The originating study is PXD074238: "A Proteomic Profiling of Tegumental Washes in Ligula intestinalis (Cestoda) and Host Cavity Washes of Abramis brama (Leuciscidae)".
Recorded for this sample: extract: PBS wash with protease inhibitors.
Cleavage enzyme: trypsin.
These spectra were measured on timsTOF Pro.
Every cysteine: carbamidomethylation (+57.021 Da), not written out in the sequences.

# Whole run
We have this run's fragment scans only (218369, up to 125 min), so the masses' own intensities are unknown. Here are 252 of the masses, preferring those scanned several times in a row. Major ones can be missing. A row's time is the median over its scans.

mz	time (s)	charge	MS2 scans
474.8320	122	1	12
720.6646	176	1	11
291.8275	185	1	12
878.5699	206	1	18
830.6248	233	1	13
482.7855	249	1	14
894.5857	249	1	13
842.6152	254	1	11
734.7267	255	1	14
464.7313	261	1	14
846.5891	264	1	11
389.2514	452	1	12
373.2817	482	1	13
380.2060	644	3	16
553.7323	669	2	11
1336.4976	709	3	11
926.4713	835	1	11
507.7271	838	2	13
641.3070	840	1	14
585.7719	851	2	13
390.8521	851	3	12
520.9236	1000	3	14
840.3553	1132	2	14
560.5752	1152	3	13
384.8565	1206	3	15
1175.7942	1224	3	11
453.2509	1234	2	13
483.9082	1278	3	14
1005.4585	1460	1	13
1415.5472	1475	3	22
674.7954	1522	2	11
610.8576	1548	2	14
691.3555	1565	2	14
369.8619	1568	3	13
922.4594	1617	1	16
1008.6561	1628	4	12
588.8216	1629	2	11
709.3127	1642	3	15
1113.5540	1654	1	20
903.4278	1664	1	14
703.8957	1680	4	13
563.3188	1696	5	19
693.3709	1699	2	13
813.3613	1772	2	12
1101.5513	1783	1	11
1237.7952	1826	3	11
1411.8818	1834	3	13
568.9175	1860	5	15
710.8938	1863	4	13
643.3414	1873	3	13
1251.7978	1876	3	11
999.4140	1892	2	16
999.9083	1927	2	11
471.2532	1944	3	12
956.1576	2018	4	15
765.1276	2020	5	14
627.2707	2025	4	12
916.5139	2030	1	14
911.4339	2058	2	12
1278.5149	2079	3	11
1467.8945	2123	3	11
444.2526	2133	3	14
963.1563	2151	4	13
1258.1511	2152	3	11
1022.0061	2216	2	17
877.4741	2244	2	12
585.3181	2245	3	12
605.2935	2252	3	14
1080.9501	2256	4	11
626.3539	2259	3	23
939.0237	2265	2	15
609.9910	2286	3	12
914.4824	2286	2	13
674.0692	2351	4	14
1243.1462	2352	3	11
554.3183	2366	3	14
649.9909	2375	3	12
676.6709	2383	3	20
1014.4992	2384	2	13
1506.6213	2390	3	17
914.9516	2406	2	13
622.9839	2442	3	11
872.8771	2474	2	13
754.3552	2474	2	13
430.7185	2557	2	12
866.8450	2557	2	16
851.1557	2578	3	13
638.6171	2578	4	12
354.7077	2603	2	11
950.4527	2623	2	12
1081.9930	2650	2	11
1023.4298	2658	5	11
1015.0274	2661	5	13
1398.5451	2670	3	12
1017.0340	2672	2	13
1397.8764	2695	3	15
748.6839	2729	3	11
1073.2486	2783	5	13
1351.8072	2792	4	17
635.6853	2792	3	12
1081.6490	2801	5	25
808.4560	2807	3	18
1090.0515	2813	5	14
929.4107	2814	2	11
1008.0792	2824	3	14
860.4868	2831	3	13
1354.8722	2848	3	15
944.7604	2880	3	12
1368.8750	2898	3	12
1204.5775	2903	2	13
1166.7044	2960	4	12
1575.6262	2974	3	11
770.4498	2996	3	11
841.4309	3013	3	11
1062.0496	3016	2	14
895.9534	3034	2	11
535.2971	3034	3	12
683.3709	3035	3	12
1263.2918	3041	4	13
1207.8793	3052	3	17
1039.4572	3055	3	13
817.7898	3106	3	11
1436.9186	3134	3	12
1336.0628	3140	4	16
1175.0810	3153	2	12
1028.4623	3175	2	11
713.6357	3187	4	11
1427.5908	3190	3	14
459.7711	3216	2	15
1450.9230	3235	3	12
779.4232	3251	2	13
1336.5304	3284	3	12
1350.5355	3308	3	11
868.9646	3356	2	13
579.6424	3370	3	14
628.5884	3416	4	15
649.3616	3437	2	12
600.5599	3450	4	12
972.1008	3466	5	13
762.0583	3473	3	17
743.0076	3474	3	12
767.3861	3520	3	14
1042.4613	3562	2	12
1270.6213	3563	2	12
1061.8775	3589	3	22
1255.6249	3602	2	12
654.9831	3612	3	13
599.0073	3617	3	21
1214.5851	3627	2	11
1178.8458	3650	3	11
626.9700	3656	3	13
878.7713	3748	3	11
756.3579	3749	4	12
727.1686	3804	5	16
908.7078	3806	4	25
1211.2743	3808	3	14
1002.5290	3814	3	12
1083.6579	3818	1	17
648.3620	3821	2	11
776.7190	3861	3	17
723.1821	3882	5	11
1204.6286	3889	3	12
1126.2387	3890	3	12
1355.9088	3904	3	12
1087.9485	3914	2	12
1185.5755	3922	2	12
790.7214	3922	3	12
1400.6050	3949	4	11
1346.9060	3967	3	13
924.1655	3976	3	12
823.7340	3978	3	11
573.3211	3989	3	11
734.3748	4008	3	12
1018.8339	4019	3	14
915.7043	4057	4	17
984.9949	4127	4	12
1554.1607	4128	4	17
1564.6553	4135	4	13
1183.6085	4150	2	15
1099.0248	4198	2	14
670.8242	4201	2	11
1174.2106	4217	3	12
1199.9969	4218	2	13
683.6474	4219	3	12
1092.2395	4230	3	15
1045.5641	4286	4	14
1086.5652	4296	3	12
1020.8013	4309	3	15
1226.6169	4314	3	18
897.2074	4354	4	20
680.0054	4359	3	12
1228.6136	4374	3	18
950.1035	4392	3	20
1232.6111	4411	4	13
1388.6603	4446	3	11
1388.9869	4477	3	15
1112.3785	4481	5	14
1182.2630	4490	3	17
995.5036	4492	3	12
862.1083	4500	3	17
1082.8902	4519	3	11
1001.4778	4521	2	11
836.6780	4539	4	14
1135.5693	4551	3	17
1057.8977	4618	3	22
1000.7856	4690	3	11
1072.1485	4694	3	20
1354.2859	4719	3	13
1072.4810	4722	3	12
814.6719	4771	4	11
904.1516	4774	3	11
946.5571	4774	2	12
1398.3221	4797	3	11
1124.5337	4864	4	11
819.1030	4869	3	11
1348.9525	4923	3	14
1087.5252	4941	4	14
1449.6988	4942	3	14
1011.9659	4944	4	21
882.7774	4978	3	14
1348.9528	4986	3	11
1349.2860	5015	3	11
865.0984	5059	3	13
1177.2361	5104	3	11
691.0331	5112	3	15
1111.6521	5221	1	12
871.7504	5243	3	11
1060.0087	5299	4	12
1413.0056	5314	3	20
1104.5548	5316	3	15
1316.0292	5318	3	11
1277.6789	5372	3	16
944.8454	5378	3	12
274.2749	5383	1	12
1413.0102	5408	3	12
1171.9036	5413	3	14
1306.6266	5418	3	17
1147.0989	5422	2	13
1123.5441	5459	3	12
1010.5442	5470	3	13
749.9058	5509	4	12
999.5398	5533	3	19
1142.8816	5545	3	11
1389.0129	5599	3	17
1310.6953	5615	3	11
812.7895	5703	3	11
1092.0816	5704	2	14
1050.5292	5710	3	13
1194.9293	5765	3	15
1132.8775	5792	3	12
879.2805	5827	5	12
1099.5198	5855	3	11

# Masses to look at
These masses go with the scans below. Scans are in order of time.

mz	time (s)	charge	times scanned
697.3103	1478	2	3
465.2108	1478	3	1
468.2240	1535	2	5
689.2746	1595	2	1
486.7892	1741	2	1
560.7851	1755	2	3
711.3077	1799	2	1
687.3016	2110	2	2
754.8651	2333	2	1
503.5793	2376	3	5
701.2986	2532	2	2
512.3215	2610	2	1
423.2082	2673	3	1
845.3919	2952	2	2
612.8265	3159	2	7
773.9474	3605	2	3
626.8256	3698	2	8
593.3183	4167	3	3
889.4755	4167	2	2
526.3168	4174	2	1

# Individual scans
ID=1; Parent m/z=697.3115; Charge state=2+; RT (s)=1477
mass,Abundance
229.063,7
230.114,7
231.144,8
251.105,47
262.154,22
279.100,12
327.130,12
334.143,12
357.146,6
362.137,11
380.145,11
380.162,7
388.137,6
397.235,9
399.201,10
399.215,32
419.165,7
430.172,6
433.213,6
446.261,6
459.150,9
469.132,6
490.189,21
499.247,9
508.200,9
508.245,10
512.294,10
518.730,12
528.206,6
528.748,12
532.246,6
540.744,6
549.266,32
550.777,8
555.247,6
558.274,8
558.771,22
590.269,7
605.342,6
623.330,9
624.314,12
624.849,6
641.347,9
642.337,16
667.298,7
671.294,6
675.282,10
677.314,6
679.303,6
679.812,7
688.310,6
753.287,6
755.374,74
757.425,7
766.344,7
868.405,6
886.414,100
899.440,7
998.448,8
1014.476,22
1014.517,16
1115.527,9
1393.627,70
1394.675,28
Shortlist:
#1 DYTQMNELHSR (very strong, 99%)
Fragment assignments: internal TQ at 230.114 | a2 at 251.105 | y2 at 262.154 | b2 at 279.100 | b3-H2O at 362.137 | b3 at 380.145 | y3 at 399.215 | b4-H2O at 490.189 | b4 at 508.200 | y4 at 512.294 | y9-H2O++ at 549.266 | y9++ at 558.274 | y5-H2O at 623.330 | y5-NH3 at 624.314 | y5 at 641.347 | precursor-H2O++ at 688.310 | b6 at 753.287 | y6 at 755.374 | y7-H2O at 868.405 | y7 at 886.414 | y8 at 1014.476 | y9 at 1115.527 | precursor at 1393.627

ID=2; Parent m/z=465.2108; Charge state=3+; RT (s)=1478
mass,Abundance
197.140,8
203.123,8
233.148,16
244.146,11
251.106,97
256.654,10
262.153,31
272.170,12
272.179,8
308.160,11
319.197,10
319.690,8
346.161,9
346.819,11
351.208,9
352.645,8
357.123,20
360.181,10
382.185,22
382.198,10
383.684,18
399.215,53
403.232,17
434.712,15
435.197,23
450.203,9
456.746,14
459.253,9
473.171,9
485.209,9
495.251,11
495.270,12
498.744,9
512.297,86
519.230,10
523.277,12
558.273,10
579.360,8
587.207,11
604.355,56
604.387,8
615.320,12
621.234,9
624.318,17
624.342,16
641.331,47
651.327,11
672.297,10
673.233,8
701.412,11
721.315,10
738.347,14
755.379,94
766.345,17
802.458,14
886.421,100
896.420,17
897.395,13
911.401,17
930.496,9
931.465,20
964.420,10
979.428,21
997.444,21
The same neutral mass as scan 1, in a different charge state and at about the same time. Shared peaks include scan 1's y2, y3, y4, y5, y6, y7 and y9++.
Shortlist:
#1 DYTQMNELHSR (very strong, 99%)
Fragment assignments: y2-H2O at 244.146 | a2 at 251.106 | y4++ at 256.654 | y2 at 262.153 | y3-NH3 at 382.185 | y3 at 399.215 | y7-H2O++ at 434.712 | y7-NH3++ at 435.197 | y4-NH3 at 495.270 | y8-H2O++ at 498.744 | y4 at 512.297 | y9++ at 558.273 | b5-H2O at 621.234 | y5-NH3 at 624.318 | y5 at 641.331 | y6-NH3 at 738.347 | y6 at 755.379 | y7 at 886.421 | y8-NH3 at 997.444

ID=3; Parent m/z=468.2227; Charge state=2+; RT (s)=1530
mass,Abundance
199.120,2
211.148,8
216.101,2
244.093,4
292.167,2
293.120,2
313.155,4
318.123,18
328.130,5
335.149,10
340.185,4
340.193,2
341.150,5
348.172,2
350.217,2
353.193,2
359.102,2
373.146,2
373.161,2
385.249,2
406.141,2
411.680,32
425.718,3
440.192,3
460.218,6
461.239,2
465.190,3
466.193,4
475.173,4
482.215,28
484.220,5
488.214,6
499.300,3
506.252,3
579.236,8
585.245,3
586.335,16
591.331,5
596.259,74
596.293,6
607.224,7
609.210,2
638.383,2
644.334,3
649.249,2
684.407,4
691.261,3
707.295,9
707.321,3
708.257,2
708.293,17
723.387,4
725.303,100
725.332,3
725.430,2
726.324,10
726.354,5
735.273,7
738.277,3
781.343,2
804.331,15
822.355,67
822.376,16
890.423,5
Shortlist:
#1 LPENFCR (very strong, 99%)
Fragment assignments: internal EN at 244.093 | y2-NH3 at 318.123 | y2 at 335.149 | b3 at 340.185 | y6++ at 411.680 | y3-NH3 at 465.190 | y3 at 482.215 | internal PENF at 488.214 | y4-NH3 at 579.236 | y4 at 596.259 | y5-H2O at 707.295 | y5 at 725.303 | y6 at 822.355

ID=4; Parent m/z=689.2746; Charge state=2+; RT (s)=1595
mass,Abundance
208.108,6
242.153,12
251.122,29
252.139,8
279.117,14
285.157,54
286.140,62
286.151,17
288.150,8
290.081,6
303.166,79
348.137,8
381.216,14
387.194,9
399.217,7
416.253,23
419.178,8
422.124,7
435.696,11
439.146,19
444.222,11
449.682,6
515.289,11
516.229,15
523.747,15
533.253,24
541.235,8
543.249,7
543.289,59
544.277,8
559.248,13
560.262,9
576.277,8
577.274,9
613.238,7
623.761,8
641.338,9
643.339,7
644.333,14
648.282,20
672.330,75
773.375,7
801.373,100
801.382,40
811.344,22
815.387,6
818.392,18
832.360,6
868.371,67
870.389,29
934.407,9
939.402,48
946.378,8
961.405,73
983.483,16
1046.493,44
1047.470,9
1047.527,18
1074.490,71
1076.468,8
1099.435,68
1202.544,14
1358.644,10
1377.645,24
Shortlist:
#1 MFCAGYDQEEK (very strong, 99%)
Fragment assignments: a2 at 251.122 | b2 at 279.117 | b3 at 439.146 | y4-NH3 at 516.229 | y4 at 533.253 | y10++ at 623.761 | y5 at 648.282 | y6 at 811.344 | y7 at 868.371 | y8 at 939.402 | y9 at 1099.435

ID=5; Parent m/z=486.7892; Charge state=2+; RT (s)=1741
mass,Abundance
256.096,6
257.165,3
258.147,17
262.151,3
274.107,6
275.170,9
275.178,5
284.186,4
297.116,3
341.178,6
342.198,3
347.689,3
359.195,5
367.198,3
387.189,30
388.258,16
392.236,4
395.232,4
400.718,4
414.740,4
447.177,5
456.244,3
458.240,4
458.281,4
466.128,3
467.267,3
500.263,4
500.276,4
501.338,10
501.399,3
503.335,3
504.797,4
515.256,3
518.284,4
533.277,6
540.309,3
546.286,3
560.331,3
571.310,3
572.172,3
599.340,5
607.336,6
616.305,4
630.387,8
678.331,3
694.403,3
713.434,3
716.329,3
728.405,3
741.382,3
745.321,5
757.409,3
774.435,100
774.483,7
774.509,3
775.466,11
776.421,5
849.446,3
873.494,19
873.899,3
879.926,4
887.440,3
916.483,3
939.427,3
Shortlist:
#1 VVGSELIQK (strong, 95%)
Fragment assignments: y2-NH3 at 258.147 | y2 at 275.170 | internal GSEL at 387.189 | y3 at 388.258 | y4 at 501.338 | y5 at 630.387 | y7-NH3 at 757.409 | y7 at 774.435 | y8 at 873.494

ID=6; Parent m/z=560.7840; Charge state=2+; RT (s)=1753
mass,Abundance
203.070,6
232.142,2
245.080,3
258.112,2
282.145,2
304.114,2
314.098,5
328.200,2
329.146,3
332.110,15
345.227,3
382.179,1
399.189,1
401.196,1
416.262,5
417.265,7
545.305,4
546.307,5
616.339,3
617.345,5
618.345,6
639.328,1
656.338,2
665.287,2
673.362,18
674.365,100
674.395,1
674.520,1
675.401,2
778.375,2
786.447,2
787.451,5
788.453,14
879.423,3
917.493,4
Shortlist:
#1 IQTLTMEER (moderate, 70%)
#2 DSETQEAVIK as its M+1 isotope (very weak, 5%)
#3 something else (very weak, 25%)
Fragment assignments for the first candidate: y5 at 665.287 | y6 at 778.375 | y7 at 879.423

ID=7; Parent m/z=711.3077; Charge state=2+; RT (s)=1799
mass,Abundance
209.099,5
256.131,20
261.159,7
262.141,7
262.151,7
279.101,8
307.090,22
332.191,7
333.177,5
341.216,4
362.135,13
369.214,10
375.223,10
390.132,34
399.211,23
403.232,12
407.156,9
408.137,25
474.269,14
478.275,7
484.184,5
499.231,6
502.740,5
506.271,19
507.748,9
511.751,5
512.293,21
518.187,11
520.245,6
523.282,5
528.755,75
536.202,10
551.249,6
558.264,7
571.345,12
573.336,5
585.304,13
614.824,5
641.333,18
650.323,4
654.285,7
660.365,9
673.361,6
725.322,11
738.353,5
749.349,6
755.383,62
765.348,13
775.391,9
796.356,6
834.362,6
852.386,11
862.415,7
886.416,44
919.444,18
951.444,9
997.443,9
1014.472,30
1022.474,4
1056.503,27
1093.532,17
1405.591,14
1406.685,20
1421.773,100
Compared with scan 2, the neutral mass is about 27.99 Da heavier. The peaks in common include scan 2's y2, y3, y4, y5, y6, y7 and y9++.
Shortlist:
#1 (fo)-DYTQMNELHSR (strong, 85%)
#2 something else (very weak, 15%)
Fragment assignments: y2 at 262.151 | a2 at 279.101 | b2 at 307.090 | b3-H2O at 390.132 | y3 at 399.211 | b3 at 408.137 | y8-NH3++ at 499.231 | y8++ at 507.748 | y4 at 512.293 | b4-H2O at 518.187 | b4 at 536.202 | y9++ at 558.264 | y5 at 641.333 | y6-NH3 at 738.353 | y6 at 755.383 | y7 at 886.416 | y8-NH3 at 997.443 | y8 at 1014.472

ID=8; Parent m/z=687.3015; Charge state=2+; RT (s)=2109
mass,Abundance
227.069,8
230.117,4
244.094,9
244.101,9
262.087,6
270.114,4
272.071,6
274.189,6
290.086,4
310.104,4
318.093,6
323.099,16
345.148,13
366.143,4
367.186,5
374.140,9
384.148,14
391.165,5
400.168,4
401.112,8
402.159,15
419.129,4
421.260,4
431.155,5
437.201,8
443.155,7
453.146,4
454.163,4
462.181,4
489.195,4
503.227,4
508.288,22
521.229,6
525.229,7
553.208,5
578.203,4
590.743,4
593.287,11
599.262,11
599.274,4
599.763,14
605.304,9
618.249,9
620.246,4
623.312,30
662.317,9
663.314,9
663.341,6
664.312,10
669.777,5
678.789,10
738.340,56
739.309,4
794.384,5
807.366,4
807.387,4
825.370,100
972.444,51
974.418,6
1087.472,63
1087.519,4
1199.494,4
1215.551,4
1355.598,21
Shortlist:
#1 GTQDFSDDSFVR (very strong, 99%)
Fragment assignments: internal QD at 244.094 | y2 at 274.189 | internal SDD at 318.093 | b4-H2O at 384.148 | internal QDF at 391.165 | b4 at 402.159 | y3 at 421.260 | y4 at 508.288 | y10-H2O++ at 599.262 | y10-NH3++ at 599.763 | y5-H2O at 605.304 | b6-H2O at 618.249 | y5 at 623.312 | precursor-NH3++ at 678.789 | y6 at 738.340 | y7-H2O at 807.366 | y7 at 825.370 | y8 at 972.444 | y9 at 1087.472 | b11 at 1199.494 | y10 at 1215.551

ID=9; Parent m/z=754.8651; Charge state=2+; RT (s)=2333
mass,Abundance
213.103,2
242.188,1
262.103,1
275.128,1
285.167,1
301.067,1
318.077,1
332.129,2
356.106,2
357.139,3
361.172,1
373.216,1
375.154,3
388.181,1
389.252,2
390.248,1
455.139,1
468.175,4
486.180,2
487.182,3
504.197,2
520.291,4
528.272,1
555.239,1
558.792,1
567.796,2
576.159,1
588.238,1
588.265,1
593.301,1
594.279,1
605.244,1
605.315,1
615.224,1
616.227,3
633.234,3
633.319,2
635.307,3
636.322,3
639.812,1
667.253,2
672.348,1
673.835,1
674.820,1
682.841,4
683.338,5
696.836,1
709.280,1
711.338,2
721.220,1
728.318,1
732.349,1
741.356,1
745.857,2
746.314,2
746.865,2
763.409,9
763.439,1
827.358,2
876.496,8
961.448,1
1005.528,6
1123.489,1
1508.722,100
Shortlist:
#1 SGTEEELKDM(ox)IAR(me) (moderate, 65%)
#2 SGTEEELKD(me)M(ox)IAR (very weak, 20%)
#3 something else (very weak, 15%)
Fragment assignments for the first candidate: b4-H2O at 357.139 | b4 at 375.154 | b5-H2O at 486.180 | b5 at 504.197 | y4 at 520.291 | y9-H2O++ at 558.792 | y9++ at 567.796 | a6 at 605.244 | b6-H2O at 615.224 | b6 at 633.234 | y5 at 635.307 | y11-H2O++ at 673.835 | y11++ at 682.841 | y11++ isotope at 683.338 | y12++ at 711.338 | b7-H2O at 728.318 | precursor-H2O++ at 745.857 | b7 at 746.314 | y6 at 763.409 | y7 at 876.496 | y8 at 1005.528 | precursor at 1508.722

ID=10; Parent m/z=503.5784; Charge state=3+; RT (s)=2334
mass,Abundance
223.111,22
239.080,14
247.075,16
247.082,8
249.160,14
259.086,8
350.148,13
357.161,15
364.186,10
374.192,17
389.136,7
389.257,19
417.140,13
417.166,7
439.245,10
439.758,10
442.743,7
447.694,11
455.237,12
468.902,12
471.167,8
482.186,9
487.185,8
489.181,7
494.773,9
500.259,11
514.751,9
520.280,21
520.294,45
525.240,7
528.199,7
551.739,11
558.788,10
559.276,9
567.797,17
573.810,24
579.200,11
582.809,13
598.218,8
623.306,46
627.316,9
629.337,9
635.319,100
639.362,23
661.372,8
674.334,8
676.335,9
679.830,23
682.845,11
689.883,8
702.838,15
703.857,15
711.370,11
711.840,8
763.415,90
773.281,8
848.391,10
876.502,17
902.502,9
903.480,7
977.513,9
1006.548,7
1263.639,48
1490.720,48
Shortlist:
#1 SGTEEELKDM(ox)IAR(me) (weak, 60%)
#2 SGTEEELKD(me)M(ox)IAR (very weak, 25%)
#3 something else (very weak, 15%)
Fragment assignments for the first candidate: internal GTEE at 417.166 | y4 at 520.294 | y9-H2O++ at 558.788 | y9++ at 567.797 | y5 at 635.319 | y11-NH3++ at 674.334 | y11++ at 682.845 | y12-NH3++ at 702.838 | y6 at 763.415 | y7 at 876.502 | y10 at 1263.639

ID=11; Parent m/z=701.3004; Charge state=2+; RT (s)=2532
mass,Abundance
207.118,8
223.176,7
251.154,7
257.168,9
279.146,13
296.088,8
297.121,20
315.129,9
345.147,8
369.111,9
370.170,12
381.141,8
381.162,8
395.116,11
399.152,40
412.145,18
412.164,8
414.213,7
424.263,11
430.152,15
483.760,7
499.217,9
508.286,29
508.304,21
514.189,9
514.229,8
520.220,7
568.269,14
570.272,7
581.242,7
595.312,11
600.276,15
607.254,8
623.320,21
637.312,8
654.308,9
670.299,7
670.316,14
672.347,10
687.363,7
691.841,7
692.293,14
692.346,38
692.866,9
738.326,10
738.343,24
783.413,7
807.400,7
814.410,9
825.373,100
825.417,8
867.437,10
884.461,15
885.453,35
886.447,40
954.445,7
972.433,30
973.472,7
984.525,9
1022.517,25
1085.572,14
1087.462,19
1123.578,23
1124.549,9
Against scan 8, this peptide measures about 28.00 Da heavier. Recurring here: that scan's y4, y5, y6, y7, y8 and y9. Shifted by that mass: that scan's b4 to 430.152.
Shortlist:
#1 (fo)-GTQDFSDDSFVR (moderate, 70%)
#2 GT(fo)QDFSDDSFVR (very weak, 10%)
#3 something else (very weak, 20%)
Fragment assignments for the first candidate: b3-H2O at 297.121 | b3 at 315.129 | b4-H2O at 412.145 | b4 at 430.152 | y4 at 508.286 | y5 at 623.320 | precursor-H2O++ at 692.293 | y6 at 738.343 | y7 at 825.373 | y8-H2O at 954.445 | y8 at 972.433 | y9 at 1087.462

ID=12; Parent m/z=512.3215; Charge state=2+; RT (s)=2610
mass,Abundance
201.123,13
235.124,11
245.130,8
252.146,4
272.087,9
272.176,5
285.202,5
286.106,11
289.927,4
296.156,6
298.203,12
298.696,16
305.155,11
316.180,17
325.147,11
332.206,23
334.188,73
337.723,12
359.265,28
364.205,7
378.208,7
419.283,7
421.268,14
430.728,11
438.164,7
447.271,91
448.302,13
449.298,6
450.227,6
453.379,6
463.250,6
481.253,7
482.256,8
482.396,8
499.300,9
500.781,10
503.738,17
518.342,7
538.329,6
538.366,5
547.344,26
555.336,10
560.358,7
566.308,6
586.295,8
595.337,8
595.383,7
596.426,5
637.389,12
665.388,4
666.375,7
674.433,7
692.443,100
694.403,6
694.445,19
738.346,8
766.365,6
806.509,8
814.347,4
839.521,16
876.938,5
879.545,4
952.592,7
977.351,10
Shortlist:
#1 ALFPHVLVK (very strong, 99%)
Fragment assignments: y5++ at 298.203 | internal PHV at 334.188 | y3 at 359.265 | internal PHVL at 447.271 | internal FPHV at 481.253 | b5 at 566.308 | y5 at 595.383 | b6 at 665.388 | y6 at 692.443 | y7 at 839.521 | y8 at 952.592

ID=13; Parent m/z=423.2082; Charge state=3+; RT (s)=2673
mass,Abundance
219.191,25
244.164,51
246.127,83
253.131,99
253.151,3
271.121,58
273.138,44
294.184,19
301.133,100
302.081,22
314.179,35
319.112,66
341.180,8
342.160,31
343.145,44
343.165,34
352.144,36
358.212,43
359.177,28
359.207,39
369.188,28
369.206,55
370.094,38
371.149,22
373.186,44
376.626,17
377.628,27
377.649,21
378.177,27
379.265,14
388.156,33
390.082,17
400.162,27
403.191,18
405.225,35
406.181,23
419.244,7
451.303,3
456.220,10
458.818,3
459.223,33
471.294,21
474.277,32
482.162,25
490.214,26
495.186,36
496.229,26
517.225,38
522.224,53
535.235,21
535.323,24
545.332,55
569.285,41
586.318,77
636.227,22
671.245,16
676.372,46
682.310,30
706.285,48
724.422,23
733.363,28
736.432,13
Shortlist:
#1 YHSFFDLNPK (very strong, 99%)
Fragment assignments: y2 at 244.164 | a2 at 273.138 | b2 at 301.133 | y3-NH3 at 341.180 | internal DLN at 343.165 | y3 at 358.212 | b3 at 388.156 | y4 at 471.294 | b4-H2O at 517.225 | b4 at 535.235 | y5-NH3 at 569.285 | y5 at 586.318 | b5 at 682.310

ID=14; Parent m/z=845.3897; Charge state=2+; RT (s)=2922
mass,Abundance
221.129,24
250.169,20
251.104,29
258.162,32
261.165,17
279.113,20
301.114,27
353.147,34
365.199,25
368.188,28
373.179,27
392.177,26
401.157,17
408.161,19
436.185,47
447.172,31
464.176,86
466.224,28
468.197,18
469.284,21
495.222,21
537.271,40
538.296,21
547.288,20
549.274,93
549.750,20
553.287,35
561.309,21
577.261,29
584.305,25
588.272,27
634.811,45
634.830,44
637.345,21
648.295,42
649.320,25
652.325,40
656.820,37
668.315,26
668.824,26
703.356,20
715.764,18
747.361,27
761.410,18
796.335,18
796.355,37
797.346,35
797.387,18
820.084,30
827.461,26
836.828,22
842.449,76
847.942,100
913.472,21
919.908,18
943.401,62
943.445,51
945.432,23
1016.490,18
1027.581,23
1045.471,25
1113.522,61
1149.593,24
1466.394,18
Shortlist:
#1 YDGQIAVFGSDFQN(deam)K (weak, 60%)
#2 YDGQIAVFGSDFQ(deam)NK (very weak, 10%)
#3 something else (very weak, 30%)
Fragment assignments for the first candidate: a2 at 251.104 | internal DGQ at 301.114 | a4 at 436.185 | b4 at 464.176 | y4 at 537.271 | b5 at 577.261 | b6 at 648.295 | y12-H2O++ at 668.824 | b7 at 747.361 | y7 at 796.355 | y8 at 943.401 | y10 at 1113.522

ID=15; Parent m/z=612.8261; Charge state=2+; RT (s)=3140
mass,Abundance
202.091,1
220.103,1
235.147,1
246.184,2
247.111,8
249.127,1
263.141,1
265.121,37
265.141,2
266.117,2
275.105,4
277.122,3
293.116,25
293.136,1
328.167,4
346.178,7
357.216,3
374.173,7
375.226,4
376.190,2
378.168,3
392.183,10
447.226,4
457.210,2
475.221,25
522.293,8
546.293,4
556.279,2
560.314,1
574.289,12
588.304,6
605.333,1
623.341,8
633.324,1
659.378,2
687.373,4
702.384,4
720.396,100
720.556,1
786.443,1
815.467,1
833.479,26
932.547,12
Shortlist:
#1 EYVLPTFEVK (very strong, 99%)
Fragment assignments: internal YV-CO at 235.147 | y2 at 246.184 | internal TF at 249.127 | internal YV at 263.141 | a2 at 265.121 | b2-H2O at 275.105 | internal FE at 277.122 | b2 at 293.116 | internal PTF-H2O at 328.167 | internal PTF at 346.178 | y3-H2O at 357.216 | b3-H2O at 374.173 | y3 at 375.226 | internal FEV at 376.190 | internal TFE at 378.168 | b3 at 392.183 | internal PTFE at 475.221 | y4 at 522.293 | internal PTFEV at 574.289 | y5-H2O at 605.333 | y5 at 623.341 | y6-H2O at 702.384 | y6 at 720.396 | y7-H2O at 815.467 | y7 at 833.479 | y8 at 932.547

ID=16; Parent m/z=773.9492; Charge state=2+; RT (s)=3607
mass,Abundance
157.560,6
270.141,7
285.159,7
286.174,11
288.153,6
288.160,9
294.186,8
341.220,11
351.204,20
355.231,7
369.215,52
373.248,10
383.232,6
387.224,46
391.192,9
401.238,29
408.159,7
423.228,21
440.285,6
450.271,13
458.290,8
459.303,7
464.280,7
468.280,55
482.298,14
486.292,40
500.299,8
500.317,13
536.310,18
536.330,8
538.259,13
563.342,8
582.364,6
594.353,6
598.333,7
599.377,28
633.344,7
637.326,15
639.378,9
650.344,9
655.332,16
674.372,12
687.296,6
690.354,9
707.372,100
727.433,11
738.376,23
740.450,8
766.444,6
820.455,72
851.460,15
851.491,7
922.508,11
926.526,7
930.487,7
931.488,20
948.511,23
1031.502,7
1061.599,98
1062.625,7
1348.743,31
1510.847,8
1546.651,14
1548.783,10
Shortlist:
#1 VVSTVLQLGNIEFK (very strong, 99%)
Fragment assignments: b3 at 286.174 | internal VST at 288.153 | y2 at 294.186 | internal VLQ at 341.220 | internal LQL at 355.231 | b4-H2O at 369.215 | b4 at 387.224 | internal STVL at 401.238 | y3 at 423.228 | b5-H2O at 468.280 | b5 at 486.292 | y4 at 536.310 | b6 at 599.377 | y5 at 650.344 | y6-NH3 at 690.354 | y6 at 707.372 | b7 at 727.433 | y7 at 820.455 | y8-NH3 at 931.488 | y8 at 948.511 | y9 at 1061.599 | y12 at 1348.743

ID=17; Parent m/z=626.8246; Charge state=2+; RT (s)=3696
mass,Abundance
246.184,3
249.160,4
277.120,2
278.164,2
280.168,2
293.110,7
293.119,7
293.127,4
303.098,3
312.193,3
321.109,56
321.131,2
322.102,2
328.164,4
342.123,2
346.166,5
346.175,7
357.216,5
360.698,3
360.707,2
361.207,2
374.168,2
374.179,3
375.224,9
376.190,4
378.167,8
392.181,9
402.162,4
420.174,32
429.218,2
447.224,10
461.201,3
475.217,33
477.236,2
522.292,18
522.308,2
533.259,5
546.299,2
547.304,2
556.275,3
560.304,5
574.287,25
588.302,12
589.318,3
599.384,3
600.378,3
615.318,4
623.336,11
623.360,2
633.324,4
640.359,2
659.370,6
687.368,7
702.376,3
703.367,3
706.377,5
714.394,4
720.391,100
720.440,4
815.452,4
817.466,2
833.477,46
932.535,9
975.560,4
Against scan 15, this peptide measures about 28.00 Da heavier. Shared peaks include scan 15's y2, y3, y4, y5, y6, y7 and y8. Shifted by that mass: that scan's b2 to 321.109, b3 to 420.174.
Shortlist:
#1 (fo)-EYVLPTFEVK (strong, 90%)
Fragment assignments: y2 at 246.184 | internal FE at 277.120 | a2 at 293.110 | b2-H2O at 303.098 | internal LPT at 312.193 | b2 at 321.109 | internal PTF-H2O at 328.164 | internal PTF at 346.175 | y3-H2O at 357.216 | y6++ at 360.698 | y3 at 375.224 | internal TFE at 378.167 | a3 at 392.181 | b3-H2O at 402.162 | b3 at 420.174 | internal PTFE at 475.217 | internal TFEV at 477.236 | y4 at 522.292 | b4 at 533.259 | internal PTFEV at 574.287 | y5 at 623.336 | y6-H2O at 702.376 | y6-NH3 at 703.367 | y6 at 720.391 | y7-H2O at 815.452 | y7 at 833.477 | y8 at 932.535

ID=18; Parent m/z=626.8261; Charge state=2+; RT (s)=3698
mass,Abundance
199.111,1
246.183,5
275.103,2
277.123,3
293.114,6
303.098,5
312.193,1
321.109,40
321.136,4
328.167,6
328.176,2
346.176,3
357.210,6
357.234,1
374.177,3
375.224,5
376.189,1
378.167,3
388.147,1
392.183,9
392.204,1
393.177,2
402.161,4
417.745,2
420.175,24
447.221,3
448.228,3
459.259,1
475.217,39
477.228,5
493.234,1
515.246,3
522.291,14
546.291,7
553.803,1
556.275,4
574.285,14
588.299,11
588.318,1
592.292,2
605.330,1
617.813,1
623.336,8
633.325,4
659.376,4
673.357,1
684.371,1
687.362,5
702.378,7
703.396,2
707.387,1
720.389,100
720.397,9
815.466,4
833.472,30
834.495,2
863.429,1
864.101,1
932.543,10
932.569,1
The same precursor as scan 17 and at about the same time. Shared peaks include scan 17's b3, y2, y3, y4, y5, y6, y7 and y8.
Shortlist:
#1 (fo)-EYVLPTFEVK (strong, 85%)
#2 something else (very weak, 15%)
Fragment assignments: y2 at 246.183 | a2 at 293.114 | b2-H2O at 303.098 | internal LPT at 312.193 | b2 at 321.109 | internal PTF-H2O at 328.167 | internal PTF at 346.176 | y3-H2O at 357.210 | y3 at 375.224 | internal FEV at 376.189 | internal TFE at 378.167 | a3 at 392.183 | b3-H2O at 402.161 | b3 at 420.175 | internal LPTF at 459.259 | internal PTFE at 475.217 | b4-H2O at 515.246 | y4 at 522.291 | internal PTFEV at 574.285 | y5-H2O at 605.330 | precursor-H2O++ at 617.813 | y5 at 623.336 | y6-H2O at 702.378 | y6 at 720.389 | y7-H2O at 815.466 | y7 at 833.472 | y8 at 932.543

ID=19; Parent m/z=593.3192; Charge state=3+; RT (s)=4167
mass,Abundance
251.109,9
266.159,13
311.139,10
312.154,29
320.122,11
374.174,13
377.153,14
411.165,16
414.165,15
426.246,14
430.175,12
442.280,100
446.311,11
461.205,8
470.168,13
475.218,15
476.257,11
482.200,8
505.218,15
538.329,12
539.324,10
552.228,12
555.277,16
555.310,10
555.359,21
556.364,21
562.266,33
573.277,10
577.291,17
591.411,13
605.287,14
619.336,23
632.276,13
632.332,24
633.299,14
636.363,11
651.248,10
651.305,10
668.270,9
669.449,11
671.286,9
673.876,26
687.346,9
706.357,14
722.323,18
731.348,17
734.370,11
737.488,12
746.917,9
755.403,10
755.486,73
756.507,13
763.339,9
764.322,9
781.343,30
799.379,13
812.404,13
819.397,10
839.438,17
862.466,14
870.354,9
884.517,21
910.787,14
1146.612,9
Shortlist:
#1 IQYSSAMLESLLPGIR (strong, 90%)
Fragment assignments: internal MLE at 374.174 | y4 at 442.280 | internal MLES at 461.205 | b4-NH3 at 475.218 | y5-NH3 at 538.329 | y5 at 555.359 | b6-NH3 at 633.299 | y7 at 755.486 | b7-H2O at 763.339 | b7-NH3 at 764.322 | b7 at 781.343 | y8 at 884.517

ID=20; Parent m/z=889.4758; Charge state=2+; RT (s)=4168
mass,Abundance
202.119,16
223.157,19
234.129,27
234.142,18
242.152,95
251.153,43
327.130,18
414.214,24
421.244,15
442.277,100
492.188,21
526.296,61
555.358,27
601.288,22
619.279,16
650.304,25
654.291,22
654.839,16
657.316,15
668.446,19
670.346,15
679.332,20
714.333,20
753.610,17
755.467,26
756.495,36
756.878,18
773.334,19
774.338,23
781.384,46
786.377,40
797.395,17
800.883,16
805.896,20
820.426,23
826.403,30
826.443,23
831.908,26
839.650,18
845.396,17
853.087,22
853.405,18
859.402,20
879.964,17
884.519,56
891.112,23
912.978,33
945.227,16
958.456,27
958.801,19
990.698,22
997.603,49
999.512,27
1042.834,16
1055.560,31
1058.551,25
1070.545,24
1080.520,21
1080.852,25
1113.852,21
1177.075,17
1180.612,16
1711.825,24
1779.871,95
The same neutral mass as scan 19, at another charge and at about the same time. Shared peaks include scan 19's y4, y5 and y8.
Shortlist:
#1 IQYSSAMLESLLPGIR (very strong, 99%)
Fragment assignments: b2 at 242.152 | y4 at 442.277 | y5 at 555.358 | b6 at 650.304 | y6 at 668.446 | y7 at 755.467 | y8 at 884.519 | y9 at 997.603

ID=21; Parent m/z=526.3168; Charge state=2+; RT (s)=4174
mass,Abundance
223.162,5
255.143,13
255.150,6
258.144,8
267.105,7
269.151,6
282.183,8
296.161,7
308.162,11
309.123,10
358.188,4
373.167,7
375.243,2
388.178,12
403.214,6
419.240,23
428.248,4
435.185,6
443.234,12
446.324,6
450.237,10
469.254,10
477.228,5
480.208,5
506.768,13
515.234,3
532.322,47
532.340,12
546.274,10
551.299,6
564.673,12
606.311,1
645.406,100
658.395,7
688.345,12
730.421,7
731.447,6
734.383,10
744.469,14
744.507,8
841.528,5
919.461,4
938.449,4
Shortlist:
#1 (pyro)-QVPVILFPR (very strong, 99%)
Fragment assignments: y2-NH3 at 255.143 | b3 at 308.162 | y3 at 419.240 | y4 at 532.322 | y5 at 645.406 | y6 at 744.469 | y7 at 841.528

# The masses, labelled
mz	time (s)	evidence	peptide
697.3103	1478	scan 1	DYTQMNELHSR
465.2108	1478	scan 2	DYTQMNELHSR
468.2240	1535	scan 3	LPENFCR
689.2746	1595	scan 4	MFCAGYDQEEK
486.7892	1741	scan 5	VVGSELIQK
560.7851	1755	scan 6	IQTLTMEER (uncertain)
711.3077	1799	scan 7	(fo)-DYTQMNELHSR
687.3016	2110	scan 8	GTQDFSDDSFVR
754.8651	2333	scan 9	SGTEEELKDM(ox)IAR(me) (site uncertain)
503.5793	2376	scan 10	SGTEEELKDM(ox)IAR(me) (site uncertain)
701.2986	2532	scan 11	(fo)-GTQDFSDDSFVR (uncertain)
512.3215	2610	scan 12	ALFPHVLVK
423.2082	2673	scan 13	YHSFFDLNPK
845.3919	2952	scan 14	YDGQIAVFGSDFQN(deam)K (uncertain)
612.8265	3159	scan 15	EYVLPTFEVK
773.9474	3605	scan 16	VVSTVLQLGNIEFK
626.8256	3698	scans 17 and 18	(fo)-EYVLPTFEVK
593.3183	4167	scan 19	IQYSSAMLESLLPGIR
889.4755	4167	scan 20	IQYSSAMLESLLPGIR
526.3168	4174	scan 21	(pyro)-QVPVILFPR